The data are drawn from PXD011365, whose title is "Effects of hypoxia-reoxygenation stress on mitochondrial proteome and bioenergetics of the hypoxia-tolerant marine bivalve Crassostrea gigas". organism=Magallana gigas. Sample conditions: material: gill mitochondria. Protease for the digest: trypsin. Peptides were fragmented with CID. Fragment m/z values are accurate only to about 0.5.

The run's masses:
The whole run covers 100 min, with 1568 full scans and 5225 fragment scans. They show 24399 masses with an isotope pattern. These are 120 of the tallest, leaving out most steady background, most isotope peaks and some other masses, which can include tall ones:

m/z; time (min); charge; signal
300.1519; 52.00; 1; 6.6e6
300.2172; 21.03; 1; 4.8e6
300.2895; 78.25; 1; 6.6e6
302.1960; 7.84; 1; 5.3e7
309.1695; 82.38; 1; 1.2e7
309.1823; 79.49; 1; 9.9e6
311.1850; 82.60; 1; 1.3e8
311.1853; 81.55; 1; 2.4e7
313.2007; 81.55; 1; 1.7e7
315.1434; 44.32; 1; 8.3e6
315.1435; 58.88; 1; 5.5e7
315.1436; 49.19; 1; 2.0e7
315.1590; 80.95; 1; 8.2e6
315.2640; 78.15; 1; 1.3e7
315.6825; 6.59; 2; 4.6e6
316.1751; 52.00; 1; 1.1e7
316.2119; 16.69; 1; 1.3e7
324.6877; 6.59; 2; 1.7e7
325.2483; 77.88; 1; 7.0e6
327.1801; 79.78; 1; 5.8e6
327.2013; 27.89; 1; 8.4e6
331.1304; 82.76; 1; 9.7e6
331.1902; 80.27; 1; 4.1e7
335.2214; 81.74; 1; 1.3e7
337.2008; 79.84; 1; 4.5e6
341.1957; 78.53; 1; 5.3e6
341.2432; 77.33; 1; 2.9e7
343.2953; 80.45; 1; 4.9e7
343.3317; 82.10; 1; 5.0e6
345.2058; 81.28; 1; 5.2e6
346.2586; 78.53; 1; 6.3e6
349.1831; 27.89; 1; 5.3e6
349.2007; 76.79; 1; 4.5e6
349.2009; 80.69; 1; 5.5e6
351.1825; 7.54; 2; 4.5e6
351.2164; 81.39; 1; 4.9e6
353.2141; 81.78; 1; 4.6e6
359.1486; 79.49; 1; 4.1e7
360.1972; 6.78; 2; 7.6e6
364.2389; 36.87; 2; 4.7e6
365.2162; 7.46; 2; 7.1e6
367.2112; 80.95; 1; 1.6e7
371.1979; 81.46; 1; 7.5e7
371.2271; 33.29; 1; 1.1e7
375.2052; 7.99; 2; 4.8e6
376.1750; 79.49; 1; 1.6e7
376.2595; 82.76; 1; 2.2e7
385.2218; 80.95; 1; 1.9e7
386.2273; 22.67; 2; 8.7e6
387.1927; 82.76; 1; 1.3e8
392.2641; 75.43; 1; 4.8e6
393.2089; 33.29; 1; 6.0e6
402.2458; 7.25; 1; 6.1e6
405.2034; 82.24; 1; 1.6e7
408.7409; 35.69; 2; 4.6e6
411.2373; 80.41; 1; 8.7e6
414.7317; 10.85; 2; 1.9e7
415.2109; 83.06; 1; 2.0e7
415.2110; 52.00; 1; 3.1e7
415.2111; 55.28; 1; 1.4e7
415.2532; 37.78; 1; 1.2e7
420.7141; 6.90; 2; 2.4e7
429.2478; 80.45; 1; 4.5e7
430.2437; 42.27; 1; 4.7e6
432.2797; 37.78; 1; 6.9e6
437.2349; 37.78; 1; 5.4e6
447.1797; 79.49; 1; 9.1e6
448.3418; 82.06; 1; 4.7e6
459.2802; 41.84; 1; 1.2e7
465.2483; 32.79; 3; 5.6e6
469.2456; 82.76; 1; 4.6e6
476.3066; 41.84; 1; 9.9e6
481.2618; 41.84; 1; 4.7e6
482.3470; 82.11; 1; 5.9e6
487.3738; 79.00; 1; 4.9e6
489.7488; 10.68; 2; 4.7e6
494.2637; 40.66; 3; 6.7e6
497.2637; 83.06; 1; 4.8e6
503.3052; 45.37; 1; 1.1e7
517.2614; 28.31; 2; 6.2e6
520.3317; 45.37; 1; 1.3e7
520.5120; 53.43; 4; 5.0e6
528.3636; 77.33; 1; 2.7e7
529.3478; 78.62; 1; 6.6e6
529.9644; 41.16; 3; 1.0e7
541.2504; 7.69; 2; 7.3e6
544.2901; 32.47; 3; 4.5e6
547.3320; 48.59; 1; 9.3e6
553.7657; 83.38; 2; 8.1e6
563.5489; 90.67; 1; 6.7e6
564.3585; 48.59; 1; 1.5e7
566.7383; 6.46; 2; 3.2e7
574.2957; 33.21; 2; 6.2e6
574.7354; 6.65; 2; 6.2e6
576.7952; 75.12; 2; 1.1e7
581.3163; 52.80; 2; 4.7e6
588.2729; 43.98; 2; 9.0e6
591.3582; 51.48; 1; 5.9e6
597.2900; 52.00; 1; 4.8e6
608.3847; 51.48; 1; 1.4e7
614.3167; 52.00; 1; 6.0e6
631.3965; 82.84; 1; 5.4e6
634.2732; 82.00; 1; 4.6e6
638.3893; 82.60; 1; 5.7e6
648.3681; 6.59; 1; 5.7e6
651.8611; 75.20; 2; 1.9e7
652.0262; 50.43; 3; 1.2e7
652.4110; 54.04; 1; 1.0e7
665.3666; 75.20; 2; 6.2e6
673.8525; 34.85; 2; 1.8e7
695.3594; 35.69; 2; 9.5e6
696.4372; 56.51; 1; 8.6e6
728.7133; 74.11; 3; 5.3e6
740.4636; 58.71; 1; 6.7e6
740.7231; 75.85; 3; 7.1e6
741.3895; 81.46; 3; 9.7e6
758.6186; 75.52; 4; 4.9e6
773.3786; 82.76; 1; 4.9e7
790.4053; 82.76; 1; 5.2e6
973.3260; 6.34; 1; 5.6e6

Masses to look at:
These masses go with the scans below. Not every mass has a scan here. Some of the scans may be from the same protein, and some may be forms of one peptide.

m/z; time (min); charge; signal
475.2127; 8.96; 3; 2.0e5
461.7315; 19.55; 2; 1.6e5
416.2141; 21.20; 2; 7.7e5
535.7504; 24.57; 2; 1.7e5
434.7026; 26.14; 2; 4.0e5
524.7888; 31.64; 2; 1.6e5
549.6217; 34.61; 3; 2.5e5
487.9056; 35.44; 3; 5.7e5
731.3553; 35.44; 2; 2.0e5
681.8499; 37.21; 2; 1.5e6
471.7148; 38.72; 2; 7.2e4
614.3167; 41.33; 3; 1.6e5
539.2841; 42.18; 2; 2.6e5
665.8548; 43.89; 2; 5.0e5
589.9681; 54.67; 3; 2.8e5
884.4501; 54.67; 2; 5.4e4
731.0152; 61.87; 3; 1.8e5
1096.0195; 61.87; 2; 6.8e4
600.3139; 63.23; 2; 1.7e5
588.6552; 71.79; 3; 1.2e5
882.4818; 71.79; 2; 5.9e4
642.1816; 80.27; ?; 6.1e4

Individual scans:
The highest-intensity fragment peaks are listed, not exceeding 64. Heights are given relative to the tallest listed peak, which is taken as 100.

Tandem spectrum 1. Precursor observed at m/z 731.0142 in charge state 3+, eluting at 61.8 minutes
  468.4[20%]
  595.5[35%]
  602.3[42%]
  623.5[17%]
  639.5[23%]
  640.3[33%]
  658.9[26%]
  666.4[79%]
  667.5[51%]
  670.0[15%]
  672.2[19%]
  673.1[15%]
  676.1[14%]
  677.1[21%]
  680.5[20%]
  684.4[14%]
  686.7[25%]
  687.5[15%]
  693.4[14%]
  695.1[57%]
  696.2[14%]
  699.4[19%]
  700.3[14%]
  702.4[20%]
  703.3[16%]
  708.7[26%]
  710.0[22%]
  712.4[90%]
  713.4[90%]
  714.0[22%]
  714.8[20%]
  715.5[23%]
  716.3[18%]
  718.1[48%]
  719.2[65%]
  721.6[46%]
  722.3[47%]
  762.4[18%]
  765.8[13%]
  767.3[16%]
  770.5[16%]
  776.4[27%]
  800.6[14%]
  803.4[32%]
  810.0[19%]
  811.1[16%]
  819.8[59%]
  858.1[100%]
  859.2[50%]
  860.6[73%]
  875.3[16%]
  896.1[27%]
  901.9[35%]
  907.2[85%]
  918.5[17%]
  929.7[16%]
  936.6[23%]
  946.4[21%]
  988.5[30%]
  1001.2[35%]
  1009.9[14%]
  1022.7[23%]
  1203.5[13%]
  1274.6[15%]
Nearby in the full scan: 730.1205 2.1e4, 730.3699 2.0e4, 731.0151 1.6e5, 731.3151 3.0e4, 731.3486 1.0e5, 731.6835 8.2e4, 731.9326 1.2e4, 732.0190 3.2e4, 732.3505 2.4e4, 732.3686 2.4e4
Peptide matches:
* TAENFAQLATGVQGYGYEGSK | probable
Source protein: Peptidyl-prolyl cis-trans isomerase (A0A8W8JXY6, Magallana gigas)
Fragment assignments: b12++ (602.3), y12++ (623.5), y6+ (640.3), y13++ (658.9), b13++ (666.4), b14++ (695.1), y14++ (715.5), b7+ (762.4), b15++ (776.4), y7+ (803.4), y8+ (860.6), b8+ (875.3), a9+ (918.5), b9+ (946.4), y9+ (988.5), y19++ (1009.9), b12+ (1203.5)

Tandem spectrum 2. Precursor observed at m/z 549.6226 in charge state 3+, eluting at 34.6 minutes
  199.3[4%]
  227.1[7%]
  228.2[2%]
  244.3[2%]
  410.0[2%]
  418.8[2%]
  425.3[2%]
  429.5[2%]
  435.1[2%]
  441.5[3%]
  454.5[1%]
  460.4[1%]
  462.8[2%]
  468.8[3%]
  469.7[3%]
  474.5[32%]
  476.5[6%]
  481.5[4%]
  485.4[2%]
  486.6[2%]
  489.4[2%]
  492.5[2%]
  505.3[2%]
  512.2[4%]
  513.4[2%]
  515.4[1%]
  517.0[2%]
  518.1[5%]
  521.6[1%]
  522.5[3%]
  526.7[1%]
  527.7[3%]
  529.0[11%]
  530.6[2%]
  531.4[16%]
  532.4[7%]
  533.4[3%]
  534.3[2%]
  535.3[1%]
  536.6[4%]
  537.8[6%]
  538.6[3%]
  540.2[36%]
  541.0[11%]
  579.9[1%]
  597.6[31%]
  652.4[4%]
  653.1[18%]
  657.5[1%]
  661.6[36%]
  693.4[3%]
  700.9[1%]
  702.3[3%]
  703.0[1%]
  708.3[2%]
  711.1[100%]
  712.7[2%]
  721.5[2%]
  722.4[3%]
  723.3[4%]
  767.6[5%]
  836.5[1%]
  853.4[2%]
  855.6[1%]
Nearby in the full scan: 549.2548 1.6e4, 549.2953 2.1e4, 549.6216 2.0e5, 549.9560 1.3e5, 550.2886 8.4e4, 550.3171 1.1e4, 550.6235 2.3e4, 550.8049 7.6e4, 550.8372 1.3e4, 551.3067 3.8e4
Peptide matches:
* LLVQNQDEM(+31.99)LKAGR | probable
Source protein: ADP/ATP translocase (CGI_10025401, K1R0Y9, Magallana gigas)
Fragment assignments: a2+ (199.3), b2+ (227.1), y7++ (418.8), y12+++ (474.5), y8++ (476.5), y9-H2O++ (531.4), y9++ (540.2), y10++ (597.6), y11++ (661.6), y12++ (711.1), y13++ (767.6)

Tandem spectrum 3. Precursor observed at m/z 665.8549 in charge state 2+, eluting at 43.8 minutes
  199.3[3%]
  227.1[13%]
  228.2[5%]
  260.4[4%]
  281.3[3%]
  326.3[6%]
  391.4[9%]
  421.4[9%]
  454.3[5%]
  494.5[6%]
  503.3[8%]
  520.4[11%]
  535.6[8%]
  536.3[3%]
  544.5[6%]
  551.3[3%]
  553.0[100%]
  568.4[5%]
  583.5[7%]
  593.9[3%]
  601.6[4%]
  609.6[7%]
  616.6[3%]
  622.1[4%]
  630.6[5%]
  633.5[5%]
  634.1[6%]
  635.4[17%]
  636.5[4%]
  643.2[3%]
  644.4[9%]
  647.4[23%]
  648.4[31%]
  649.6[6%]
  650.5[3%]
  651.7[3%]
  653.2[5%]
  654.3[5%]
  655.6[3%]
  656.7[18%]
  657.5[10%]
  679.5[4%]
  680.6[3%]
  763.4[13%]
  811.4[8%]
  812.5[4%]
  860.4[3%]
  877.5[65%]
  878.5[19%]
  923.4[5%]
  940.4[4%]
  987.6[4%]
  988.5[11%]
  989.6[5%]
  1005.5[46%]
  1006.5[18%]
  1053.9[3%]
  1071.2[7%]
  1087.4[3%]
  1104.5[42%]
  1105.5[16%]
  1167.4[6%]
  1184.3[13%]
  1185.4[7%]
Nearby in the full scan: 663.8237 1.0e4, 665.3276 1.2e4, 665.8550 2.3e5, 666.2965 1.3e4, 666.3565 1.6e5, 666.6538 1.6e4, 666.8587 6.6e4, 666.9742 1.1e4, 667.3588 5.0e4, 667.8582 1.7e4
Peptide matches:
* LLVQNQDEMLK | confident
Source protein: ADP/ATP translocase (CGI_10025401, K1R0Y9, Magallana gigas)
Fragment assignments: a2+ (199.3), b2+ (227.1), y2+ (260.4), b3+ (326.3), y3+ (391.4), b4+ (454.3), y4+ (520.4), b5-NH3+ (551.3), y9++ (553.0), b5+ (568.4), y5+ (635.4), y5+ isotope (636.5), prec-H2O++ (656.7), b6-NH3+ (679.5), y6+ (763.4), b7+ (811.4), b7+ isotope (812.5), y7-NH3+ (860.4), y7+ (877.5), y7+ isotope (878.5), b8-NH3+ (923.4), b8+ (940.4), y8-H2O+ (987.6), y8-NH3+ (988.5), y8-NH3+ isotope (989.6), y8+ (1005.5), y8+ isotope (1006.5), y9+ (1104.5), y9+ isotope (1105.5)

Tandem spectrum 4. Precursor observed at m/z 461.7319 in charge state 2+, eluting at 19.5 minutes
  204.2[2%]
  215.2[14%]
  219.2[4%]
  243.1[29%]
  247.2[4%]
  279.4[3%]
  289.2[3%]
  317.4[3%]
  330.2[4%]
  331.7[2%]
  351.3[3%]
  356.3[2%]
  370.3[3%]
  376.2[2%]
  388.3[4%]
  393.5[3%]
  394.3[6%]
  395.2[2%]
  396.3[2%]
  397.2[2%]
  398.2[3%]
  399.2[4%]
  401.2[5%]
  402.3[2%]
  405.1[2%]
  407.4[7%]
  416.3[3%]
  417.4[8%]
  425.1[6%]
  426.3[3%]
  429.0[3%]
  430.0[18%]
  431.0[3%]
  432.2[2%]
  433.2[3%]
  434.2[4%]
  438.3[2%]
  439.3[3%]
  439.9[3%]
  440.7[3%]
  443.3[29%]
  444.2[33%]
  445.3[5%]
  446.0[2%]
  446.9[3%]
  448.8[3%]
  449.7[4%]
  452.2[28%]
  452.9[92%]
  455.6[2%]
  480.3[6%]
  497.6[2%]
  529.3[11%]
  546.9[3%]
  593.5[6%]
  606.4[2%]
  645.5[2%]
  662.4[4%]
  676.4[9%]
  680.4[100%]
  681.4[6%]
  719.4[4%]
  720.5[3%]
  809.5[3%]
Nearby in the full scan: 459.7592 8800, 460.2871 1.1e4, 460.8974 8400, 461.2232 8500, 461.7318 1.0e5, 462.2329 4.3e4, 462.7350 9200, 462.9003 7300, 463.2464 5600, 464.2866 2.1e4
Peptide matches:
* LESLEM(+15.99)GK | confident
Source protein: aldehyde dehydrogenase (NAD(+)) (CGI_10015523, K1RNB6, Magallana gigas)
Fragment assignments: y2+ (204.2), a2+ (215.2), b2+ (243.1), b3+ (330.2), y3+ (351.3), b4+ (443.3), prec-H2O++ (452.9), y4+ (480.3), y6-H2O+ (662.4), y6+ (680.4), y6+ isotope (681.4), b6+ (719.4)

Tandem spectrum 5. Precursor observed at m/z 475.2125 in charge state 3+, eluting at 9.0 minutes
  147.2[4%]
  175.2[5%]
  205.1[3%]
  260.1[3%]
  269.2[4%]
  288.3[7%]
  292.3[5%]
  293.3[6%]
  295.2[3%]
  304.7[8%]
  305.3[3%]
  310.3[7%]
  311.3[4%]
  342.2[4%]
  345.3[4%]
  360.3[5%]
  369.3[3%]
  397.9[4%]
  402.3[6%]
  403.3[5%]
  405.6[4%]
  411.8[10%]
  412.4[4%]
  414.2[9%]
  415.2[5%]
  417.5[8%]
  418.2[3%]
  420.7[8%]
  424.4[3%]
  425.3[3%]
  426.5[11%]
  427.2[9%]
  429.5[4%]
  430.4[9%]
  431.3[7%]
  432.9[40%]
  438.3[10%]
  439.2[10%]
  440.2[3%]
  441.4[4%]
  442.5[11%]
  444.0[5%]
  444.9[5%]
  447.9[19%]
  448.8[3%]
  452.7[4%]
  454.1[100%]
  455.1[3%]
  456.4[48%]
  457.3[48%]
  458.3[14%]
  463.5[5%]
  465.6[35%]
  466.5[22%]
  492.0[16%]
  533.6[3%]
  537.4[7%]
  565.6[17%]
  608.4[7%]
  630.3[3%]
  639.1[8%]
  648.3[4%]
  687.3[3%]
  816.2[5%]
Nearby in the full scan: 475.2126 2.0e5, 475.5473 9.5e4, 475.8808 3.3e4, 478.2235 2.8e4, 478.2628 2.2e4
Peptide matches:
* M(+31.99)MM(+15.99)TSGEAVKYK | possible
* MM(+31.99)M(+15.99)TSGEAVKYK | possible
Localization is not certain.
Source protein: ADP/ATP translocase (CGI_10025401, K1R0Y9, Magallana gigas)
Fragment assignments for the leading candidate: y1+ (147.2), b2+ (295.2), y2+ (310.3), y6++ (369.3), y7++ (397.9), a3+ (414.2), y3+ (438.3), y8++ (441.4), y9++ (492.0), y4+ (537.4), y10++ (565.6), y5+ (608.4), b5+ (630.3), b11++ (639.1), b6+ (687.3), b7+ (816.2)

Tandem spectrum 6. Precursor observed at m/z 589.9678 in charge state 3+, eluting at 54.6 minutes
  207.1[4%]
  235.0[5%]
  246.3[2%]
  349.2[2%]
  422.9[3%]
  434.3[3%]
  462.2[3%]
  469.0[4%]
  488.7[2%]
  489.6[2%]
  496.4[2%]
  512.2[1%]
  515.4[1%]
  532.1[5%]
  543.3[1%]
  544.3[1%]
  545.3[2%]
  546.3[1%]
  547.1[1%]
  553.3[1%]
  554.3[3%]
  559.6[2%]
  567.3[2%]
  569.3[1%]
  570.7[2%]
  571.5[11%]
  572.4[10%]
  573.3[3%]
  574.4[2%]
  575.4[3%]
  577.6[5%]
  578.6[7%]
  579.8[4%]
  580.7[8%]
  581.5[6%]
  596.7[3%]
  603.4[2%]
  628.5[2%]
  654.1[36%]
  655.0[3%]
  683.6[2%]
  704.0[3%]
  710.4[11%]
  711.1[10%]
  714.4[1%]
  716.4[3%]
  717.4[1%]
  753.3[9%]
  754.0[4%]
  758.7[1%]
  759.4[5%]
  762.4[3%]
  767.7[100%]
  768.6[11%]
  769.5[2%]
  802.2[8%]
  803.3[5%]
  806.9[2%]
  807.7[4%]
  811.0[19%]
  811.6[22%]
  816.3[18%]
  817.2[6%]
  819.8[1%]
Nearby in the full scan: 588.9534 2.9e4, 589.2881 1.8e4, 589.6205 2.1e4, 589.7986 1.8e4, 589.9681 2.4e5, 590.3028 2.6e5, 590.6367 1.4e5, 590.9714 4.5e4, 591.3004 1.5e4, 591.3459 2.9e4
Peptide matches:
* FSNIDEAFKINNEVK | confident
Source protein: aldehyde dehydrogenase (NAD(+)) (CGI_10015523, K1RNB6, Magallana gigas)
Fragment assignments: a2+ (207.1), b2+ (235.0), y2+ (246.3), y7++ (422.9), b4+ (462.2), y9++ (532.1), y5+ (603.4), y11++ (654.1), y12++ (710.4), y6+ (716.4), y6+ isotope (717.4), b13-H2O++ or b13-NH3++ (753.3), y13++ (767.7), y14++ (811.0), b14++ (811.6)

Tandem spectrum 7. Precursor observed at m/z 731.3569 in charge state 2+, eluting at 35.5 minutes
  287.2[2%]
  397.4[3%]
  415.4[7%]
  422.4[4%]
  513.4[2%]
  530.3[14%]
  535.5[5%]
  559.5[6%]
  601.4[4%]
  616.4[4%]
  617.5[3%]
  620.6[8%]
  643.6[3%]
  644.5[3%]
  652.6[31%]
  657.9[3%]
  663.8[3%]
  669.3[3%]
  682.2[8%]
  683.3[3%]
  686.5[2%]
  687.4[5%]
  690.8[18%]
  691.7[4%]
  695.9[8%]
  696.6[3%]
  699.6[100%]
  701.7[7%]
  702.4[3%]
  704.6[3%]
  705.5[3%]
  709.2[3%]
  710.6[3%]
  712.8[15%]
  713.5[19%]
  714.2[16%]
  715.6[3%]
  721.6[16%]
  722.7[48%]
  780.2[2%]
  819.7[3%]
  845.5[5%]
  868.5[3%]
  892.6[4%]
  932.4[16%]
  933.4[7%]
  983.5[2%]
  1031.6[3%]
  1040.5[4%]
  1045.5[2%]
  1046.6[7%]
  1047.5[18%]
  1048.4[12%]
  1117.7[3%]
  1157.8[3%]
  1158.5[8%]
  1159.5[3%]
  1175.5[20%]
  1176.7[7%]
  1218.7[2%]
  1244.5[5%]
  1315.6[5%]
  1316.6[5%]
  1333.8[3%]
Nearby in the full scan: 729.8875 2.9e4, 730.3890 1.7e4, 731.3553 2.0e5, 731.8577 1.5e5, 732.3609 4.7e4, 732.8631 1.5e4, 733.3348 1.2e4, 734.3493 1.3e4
Peptide matches:
* ASKQDSYM(+15.99)LGFAK | confident
Source protein: ADP/ATP translocase (CGI_10025401, K1R0Y9, Magallana gigas)
Fragment assignments: b3+ (287.2), b4-H2O+ (397.4), y4+ (422.4), b5-NH3+ (513.4), b5+ (530.3), y5+ (535.5), y11++ (652.6), y12++ (695.9), prec-H2O++ (722.7), b7+ (780.2), y7+ (845.5), y8+ (932.4), y8+ isotope (933.4), b9+ (1040.5), y9+ (1047.5), y9+ isotope (1048.4), y10-NH3+ (1158.5), y10-NH3+ isotope (1159.5), y10+ (1175.5), y10+ isotope (1176.7), b11+ (1244.5), b12+ (1315.6), b12+ isotope (1316.6)

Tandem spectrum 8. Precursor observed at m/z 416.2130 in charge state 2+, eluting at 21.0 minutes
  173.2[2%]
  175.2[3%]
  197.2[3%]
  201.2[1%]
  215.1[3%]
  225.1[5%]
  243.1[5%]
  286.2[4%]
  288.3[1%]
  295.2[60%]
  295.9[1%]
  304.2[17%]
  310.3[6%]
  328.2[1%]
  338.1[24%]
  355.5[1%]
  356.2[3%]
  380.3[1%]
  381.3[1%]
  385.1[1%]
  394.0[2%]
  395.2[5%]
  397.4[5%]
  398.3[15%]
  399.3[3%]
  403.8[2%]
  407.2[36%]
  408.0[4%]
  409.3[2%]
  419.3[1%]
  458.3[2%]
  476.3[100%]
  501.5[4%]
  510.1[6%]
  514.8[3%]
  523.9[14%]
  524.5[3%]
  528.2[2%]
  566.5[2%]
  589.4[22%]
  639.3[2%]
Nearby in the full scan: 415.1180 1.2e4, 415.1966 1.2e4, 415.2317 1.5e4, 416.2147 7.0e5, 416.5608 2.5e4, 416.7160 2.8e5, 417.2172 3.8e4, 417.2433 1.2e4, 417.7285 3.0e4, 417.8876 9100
Peptide matches: unidentified

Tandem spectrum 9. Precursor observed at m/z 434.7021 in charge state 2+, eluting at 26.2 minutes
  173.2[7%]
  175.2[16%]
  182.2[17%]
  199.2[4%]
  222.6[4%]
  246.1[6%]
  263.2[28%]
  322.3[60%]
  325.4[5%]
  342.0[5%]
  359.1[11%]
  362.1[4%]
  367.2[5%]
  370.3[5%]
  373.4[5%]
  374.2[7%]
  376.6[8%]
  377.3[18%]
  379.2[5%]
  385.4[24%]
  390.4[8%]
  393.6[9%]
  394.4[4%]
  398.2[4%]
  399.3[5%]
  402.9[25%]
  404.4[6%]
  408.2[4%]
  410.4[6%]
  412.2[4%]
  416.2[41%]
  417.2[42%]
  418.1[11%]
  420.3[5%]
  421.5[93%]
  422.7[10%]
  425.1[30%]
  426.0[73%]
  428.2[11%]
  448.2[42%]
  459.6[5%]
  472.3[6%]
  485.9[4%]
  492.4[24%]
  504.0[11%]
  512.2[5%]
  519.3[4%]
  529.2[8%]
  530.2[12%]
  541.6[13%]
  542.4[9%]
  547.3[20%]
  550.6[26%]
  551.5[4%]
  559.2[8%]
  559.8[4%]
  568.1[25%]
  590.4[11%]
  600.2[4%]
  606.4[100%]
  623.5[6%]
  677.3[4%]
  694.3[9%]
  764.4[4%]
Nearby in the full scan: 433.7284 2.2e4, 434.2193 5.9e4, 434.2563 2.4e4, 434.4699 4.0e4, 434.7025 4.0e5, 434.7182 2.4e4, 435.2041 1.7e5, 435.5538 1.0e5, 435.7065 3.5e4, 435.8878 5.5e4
Peptide matches:
* DM(+15.99)NAVFR | confident
Source protein: aldehyde dehydrogenase (NAD(+)) (CGI_10015523, K1RNB6, Magallana gigas)
Fragment assignments: y1+ (175.2), b2+ (263.2), y2+ (322.3), b3-H2O+ (359.1), b3+ or y6++ (377.3), y3-NH3+ (404.4), a4+ (420.3), y3+ (421.5), prec-H2O++ (426.0), b4+ (448.2), y4+ (492.4), a5+ (519.3), b5-H2O+ (529.2), b5+ (547.3), y5+ (606.4), b6-NH3+ (677.3), b6+ (694.3)

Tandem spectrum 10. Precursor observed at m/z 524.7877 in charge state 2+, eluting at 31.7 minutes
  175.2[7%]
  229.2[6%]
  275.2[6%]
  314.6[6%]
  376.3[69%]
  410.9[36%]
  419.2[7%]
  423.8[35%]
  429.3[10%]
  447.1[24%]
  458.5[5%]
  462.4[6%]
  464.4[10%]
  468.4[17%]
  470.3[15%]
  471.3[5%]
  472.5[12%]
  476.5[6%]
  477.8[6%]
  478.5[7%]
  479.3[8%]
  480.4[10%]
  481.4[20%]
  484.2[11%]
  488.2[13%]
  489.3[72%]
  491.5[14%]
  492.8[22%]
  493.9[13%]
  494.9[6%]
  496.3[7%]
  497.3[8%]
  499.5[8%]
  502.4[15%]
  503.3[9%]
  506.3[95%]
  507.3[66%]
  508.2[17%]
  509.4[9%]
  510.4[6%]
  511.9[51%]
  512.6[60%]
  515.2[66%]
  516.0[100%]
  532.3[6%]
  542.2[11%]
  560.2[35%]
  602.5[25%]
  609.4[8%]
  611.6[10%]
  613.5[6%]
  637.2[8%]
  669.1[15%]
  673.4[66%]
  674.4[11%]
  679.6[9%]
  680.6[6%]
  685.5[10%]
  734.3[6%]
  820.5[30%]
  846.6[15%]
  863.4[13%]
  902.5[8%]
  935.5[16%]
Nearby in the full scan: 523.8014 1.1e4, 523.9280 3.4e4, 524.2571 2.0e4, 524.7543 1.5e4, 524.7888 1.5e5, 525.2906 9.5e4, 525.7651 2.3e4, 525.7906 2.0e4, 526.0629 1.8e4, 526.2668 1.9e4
Peptide matches:
* IDM(+15.99)AIITQK | confident
Source protein: Sugar phosphate transporter domain-containing protein (A0A8W8M5P0, Magallana gigas)
Fragment assignments: b2+ (229.2), y2+ (275.2), y3+ (376.3), y7++ (410.9), a4+ (419.2), b4-H2O+ (429.3), b4+ (447.1), y8++ (468.4), y4+ (489.3), prec-H2O++ (516.0), a5+ (532.3), b5-H2O+ (542.2), b5+ (560.2), y5+ (602.5), y6+ (673.4), y6+ isotope (674.4), y7+ (820.5), b8+ (902.5), y8+ (935.5)

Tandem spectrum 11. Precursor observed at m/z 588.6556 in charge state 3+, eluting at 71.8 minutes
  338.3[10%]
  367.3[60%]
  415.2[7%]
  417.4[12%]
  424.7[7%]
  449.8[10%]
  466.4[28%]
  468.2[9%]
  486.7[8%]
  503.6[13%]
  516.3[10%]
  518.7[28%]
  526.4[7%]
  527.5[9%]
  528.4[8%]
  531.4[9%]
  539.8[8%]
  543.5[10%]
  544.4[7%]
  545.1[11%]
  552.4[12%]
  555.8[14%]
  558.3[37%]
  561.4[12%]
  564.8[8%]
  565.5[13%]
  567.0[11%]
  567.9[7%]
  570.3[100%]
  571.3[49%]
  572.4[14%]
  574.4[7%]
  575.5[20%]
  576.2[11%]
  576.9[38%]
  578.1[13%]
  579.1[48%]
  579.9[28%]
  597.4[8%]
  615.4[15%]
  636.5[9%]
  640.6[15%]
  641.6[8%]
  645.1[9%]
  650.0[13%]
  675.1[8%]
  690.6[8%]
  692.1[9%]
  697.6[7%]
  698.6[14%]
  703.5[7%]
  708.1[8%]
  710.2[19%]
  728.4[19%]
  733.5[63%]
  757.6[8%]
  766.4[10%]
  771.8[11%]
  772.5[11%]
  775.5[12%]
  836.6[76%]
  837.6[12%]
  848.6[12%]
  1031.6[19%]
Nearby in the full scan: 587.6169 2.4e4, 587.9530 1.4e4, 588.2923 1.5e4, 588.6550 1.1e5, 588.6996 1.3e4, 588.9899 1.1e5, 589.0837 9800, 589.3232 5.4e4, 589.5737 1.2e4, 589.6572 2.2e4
Peptide matches:
* ITISSLLTSDPAVQYR | confident
Source protein: Cadherin domain-containing protein (A0A8W8I4S0, Magallana gigas)
Fragment assignments: y2+ (338.3), y6++ (367.3), y3+ (466.4), y8++ (468.2), b10++ (516.3), y9++ (518.7), b11++ (564.8), y4+ (565.5), y10++ (575.5), b6-H2O+ (597.4), b6+ (615.4), y5+ (636.5), b13++ (650.0), b7+ (728.4), y6+ (733.5), y14++ (775.5), y7+ (848.6), b10+ (1031.6)

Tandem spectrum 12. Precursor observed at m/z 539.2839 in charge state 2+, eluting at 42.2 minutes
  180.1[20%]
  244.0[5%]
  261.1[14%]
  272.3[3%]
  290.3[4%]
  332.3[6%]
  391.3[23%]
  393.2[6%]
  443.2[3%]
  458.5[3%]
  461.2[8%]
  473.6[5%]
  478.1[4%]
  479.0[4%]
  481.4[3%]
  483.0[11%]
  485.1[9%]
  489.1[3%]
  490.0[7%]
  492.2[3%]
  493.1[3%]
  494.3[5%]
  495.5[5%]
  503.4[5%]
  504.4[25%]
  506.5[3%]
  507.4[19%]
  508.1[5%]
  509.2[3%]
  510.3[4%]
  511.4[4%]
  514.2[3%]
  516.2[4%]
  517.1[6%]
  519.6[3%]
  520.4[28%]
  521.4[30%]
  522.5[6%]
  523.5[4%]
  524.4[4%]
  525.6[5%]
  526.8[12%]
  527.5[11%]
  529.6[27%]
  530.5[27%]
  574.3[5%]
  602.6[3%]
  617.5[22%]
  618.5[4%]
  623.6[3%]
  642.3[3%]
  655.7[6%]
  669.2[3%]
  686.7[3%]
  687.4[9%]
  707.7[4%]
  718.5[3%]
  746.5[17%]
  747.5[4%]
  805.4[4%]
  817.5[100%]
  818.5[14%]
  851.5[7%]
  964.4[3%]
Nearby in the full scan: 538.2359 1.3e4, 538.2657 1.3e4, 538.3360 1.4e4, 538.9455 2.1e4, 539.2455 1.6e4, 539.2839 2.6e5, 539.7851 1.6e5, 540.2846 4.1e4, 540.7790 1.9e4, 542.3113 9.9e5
Peptide matches:
* LM(+15.99)AELLTDR | confident
Source protein: Mechanosensory protein 2 (CGI_10014243, K1Q525, Magallana gigas)
Fragment assignments: b2+ (261.1), y2-H2O+ (272.3), y2+ (290.3), b3+ (332.3), y3+ (391.3), b4-H2O+ (443.2), b4+ (461.2), y8++ (483.0), y4+ (504.4), prec-H2O++ (530.5), b5+ (574.3), y5+ (617.5), y5+ isotope (618.5), b6+ (687.4), y6+ (746.5), y6+ isotope (747.5), y7+ (817.5), y7+ isotope (818.5)

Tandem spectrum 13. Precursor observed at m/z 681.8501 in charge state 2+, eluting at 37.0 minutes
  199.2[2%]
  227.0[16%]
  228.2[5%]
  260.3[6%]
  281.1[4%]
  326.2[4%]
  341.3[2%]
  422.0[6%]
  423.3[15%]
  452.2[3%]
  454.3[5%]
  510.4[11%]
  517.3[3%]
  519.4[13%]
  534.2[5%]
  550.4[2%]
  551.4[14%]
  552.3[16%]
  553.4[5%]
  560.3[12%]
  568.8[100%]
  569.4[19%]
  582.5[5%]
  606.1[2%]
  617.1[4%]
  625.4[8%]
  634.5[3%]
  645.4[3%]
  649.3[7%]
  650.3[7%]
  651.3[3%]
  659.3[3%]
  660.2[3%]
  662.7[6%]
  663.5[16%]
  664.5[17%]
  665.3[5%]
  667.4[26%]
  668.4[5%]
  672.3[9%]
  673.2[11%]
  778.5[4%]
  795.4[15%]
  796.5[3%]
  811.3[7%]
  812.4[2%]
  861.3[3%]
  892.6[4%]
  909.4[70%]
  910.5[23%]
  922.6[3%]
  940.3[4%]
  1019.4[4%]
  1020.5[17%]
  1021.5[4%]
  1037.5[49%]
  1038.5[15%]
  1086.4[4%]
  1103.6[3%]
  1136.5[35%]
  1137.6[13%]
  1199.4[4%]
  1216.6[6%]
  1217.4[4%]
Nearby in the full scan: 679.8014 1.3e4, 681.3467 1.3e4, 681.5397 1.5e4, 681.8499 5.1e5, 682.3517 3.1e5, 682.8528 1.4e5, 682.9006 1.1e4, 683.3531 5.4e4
Compared with scan 3, the neutral mass is about 31.99 Da heavier. The peaks in common include scan 3's b2+, b3+, b4+, b7+, b8+ and y2+. Shifted by that mass: that scan's y3+ to 423.3, y4+ to 552.3, y5+ to 667.4, y6+ to 795.4, y7+ to 909.4.
Peptide matches:
* LLVQNQDEM(+31.99)LK | probable
Source protein: ADP/ATP translocase (CGI_10025401, K1R0Y9, Magallana gigas)
Fragment assignments: a2+ (199.2), b2+ (227.0), y2+ (260.3), b3+ (326.2), y3+ (423.3), b4+ (454.3), y8-H2O++ (510.4), y8++ (519.4), y4-H2O+ (534.2), b5-H2O+ (550.4), b5-NH3+ (551.4), y4+ (552.3), y4+ isotope (553.4), y9++ (568.8), y10++ (625.4), y5-H2O+ (649.3), y5+ (667.4), y5+ isotope (668.4), prec-H2O++ (673.2), y6-NH3+ (778.5), y6+ (795.4), y6+ isotope (796.5), b7+ (811.3), b7+ isotope (812.4), y7+ (909.4), y7+ isotope (910.5), b8-H2O+ (922.6), b8+ (940.3), y8-H2O+ (1019.4), y8-NH3+ (1020.5), y8-NH3+ isotope (1021.5), y8+ (1037.5), y8+ isotope (1038.5), b9-NH3+ (1086.4), b9+ (1103.6), y9+ (1136.5), y9+ isotope (1137.6), b10+ (1216.6), b10+ isotope (1217.4)

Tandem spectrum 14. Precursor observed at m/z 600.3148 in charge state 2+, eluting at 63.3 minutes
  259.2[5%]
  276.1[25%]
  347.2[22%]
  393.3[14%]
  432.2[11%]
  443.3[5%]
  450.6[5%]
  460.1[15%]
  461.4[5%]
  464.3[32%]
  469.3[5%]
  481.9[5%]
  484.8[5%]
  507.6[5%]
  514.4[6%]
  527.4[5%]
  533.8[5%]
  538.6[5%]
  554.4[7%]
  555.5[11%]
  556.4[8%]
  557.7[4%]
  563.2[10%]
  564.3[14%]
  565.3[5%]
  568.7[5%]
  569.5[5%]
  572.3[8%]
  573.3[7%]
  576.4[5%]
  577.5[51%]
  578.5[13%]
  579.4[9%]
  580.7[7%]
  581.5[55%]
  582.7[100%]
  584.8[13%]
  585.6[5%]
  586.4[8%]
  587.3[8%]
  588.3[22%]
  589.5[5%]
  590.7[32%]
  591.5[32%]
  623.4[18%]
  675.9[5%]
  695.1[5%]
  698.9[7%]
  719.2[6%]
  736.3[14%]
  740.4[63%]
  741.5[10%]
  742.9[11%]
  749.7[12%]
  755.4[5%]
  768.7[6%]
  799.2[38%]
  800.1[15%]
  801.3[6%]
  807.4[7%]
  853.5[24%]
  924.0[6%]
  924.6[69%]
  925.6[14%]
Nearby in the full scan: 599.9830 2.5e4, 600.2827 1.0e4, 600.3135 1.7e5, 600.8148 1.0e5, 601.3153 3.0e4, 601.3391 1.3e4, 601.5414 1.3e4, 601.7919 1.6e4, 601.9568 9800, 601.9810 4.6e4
Peptide matches:
* FQALYIAW(+31.99)R | probable
Source protein: ADP/ATP translocase (CGI_10025401, K1R0Y9, Magallana gigas)
Fragment assignments: b2-NH3+ (259.2), b2+ (276.1), b3+ (347.2), y2+ (393.3), b4-NH3+ (443.3), y3+ (464.3), y4+ (577.5), y4+ isotope (578.5), b5+ (623.4), y5+ (740.4), y5+ isotope (741.5), y6+ (853.5), y7+ (924.6), y7+ isotope (925.6)

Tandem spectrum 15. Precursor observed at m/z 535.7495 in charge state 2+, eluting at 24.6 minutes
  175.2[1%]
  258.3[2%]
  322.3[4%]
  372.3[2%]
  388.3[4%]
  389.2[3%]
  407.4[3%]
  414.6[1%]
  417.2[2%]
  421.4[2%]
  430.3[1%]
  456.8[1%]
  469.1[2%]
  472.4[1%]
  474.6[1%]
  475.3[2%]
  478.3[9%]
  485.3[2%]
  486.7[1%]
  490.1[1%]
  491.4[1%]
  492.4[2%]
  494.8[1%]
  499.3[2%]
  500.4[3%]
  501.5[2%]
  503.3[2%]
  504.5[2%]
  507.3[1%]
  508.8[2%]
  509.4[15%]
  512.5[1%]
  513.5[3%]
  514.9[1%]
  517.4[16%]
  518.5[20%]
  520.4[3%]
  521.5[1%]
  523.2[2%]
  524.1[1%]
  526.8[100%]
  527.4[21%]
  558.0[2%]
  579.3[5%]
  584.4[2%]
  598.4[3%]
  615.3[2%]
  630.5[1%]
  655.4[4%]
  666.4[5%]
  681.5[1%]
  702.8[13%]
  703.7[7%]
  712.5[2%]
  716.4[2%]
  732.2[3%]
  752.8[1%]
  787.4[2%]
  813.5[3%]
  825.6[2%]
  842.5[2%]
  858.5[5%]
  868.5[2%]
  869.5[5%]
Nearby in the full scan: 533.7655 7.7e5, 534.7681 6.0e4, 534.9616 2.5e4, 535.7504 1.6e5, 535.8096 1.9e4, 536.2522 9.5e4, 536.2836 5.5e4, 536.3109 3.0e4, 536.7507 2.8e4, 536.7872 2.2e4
Peptide matches:
* QEFSTGVM(+15.99)R | confident
Source protein: Secretory carrier-associated membrane protein (CGI_10019241, K1QR61, Magallana gigas)
Fragment assignments: b2+ (258.3), y2+ (322.3), b3-NH3+ (388.3), y7++ (407.4), b4-NH3+ (475.3), y4+ (478.3), prec-H2O++ (526.8), y5+ (579.3), y6+ (666.4), y7+ (813.5)

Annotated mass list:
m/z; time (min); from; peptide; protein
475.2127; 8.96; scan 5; M(+31.99)MM(+15.99)TSGEAVKYK (site uncertain); ADP/ATP translocase (K1R0Y9)
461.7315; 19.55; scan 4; LESLEM(+15.99)GK; aldehyde dehydrogenase (NAD(+)) (K1RNB6)
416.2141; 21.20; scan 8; unknown; -
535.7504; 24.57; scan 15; QEFSTGVM(+15.99)R; Secretory carrier-associated membrane protein (K1QR61)
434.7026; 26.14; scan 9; DM(+15.99)NAVFR; aldehyde dehydrogenase (NAD(+)) (K1RNB6)
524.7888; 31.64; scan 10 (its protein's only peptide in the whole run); IDM(+15.99)AIITQK; Sugar phosphate transporter domain-containing protein (A0A8W8M5P0) (rests on one peptide)
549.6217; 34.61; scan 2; LLVQNQDEM(+31.99)LKAGR; ADP/ATP translocase (K1R0Y9)
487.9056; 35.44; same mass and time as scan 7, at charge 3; ASKQDSYM(+15.99)LGFAK; ADP/ATP translocase (K1R0Y9)
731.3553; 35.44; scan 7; ASKQDSYM(+15.99)LGFAK; ADP/ATP translocase (K1R0Y9)
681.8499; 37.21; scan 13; LLVQNQDEM(+31.99)LK; ADP/ATP translocase (K1R0Y9)
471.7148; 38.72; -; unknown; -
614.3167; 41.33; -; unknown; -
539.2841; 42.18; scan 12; LM(+15.99)AELLTDR; Mechanosensory protein 2 (K1Q525)
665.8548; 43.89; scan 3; LLVQNQDEMLK; ADP/ATP translocase (K1R0Y9)
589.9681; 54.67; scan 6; FSNIDEAFKINNEVK; aldehyde dehydrogenase (NAD(+)) (K1RNB6)
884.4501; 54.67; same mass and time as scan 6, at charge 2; FSNIDEAFKINNEVK; aldehyde dehydrogenase (NAD(+)) (K1RNB6)
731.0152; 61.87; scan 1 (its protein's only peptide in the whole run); TAENFAQLATGVQGYGYEGSK; Peptidyl-prolyl cis-trans isomerase (A0A8W8JXY6) (rests on one peptide)
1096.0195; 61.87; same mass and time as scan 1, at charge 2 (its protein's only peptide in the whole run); TAENFAQLATGVQGYGYEGSK; Peptidyl-prolyl cis-trans isomerase (A0A8W8JXY6) (rests on one peptide)
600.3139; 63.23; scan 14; FQALYIAW(+31.99)R; ADP/ATP translocase (K1R0Y9)
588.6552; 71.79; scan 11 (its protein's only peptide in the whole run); ITISSLLTSDPAVQYR; Cadherin domain-containing protein (A0A8W8I4S0) (rests on one peptide)
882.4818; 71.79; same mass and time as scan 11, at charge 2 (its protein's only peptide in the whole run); ITISSLLTSDPAVQYR; Cadherin domain-containing protein (A0A8W8I4S0) (rests on one peptide)
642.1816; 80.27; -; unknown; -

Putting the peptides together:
- Scans 2, 3, 5, 7, 13 and 14: 5 peptides of ADP/ATP translocase (CGI_10025401, K1R0Y9, Magallana gigas). These scans cover residues 34-47, 102-114, 239-250 and 292-300 of its 306 residues.
- Scans 4, 6 and 9: 3 peptides of aldehyde dehydrogenase (NAD(+)) (CGI_10015523, K1RNB6, Magallana gigas). These scans cover residues 103-110, 410-424 and 435-441 of its 511 residues.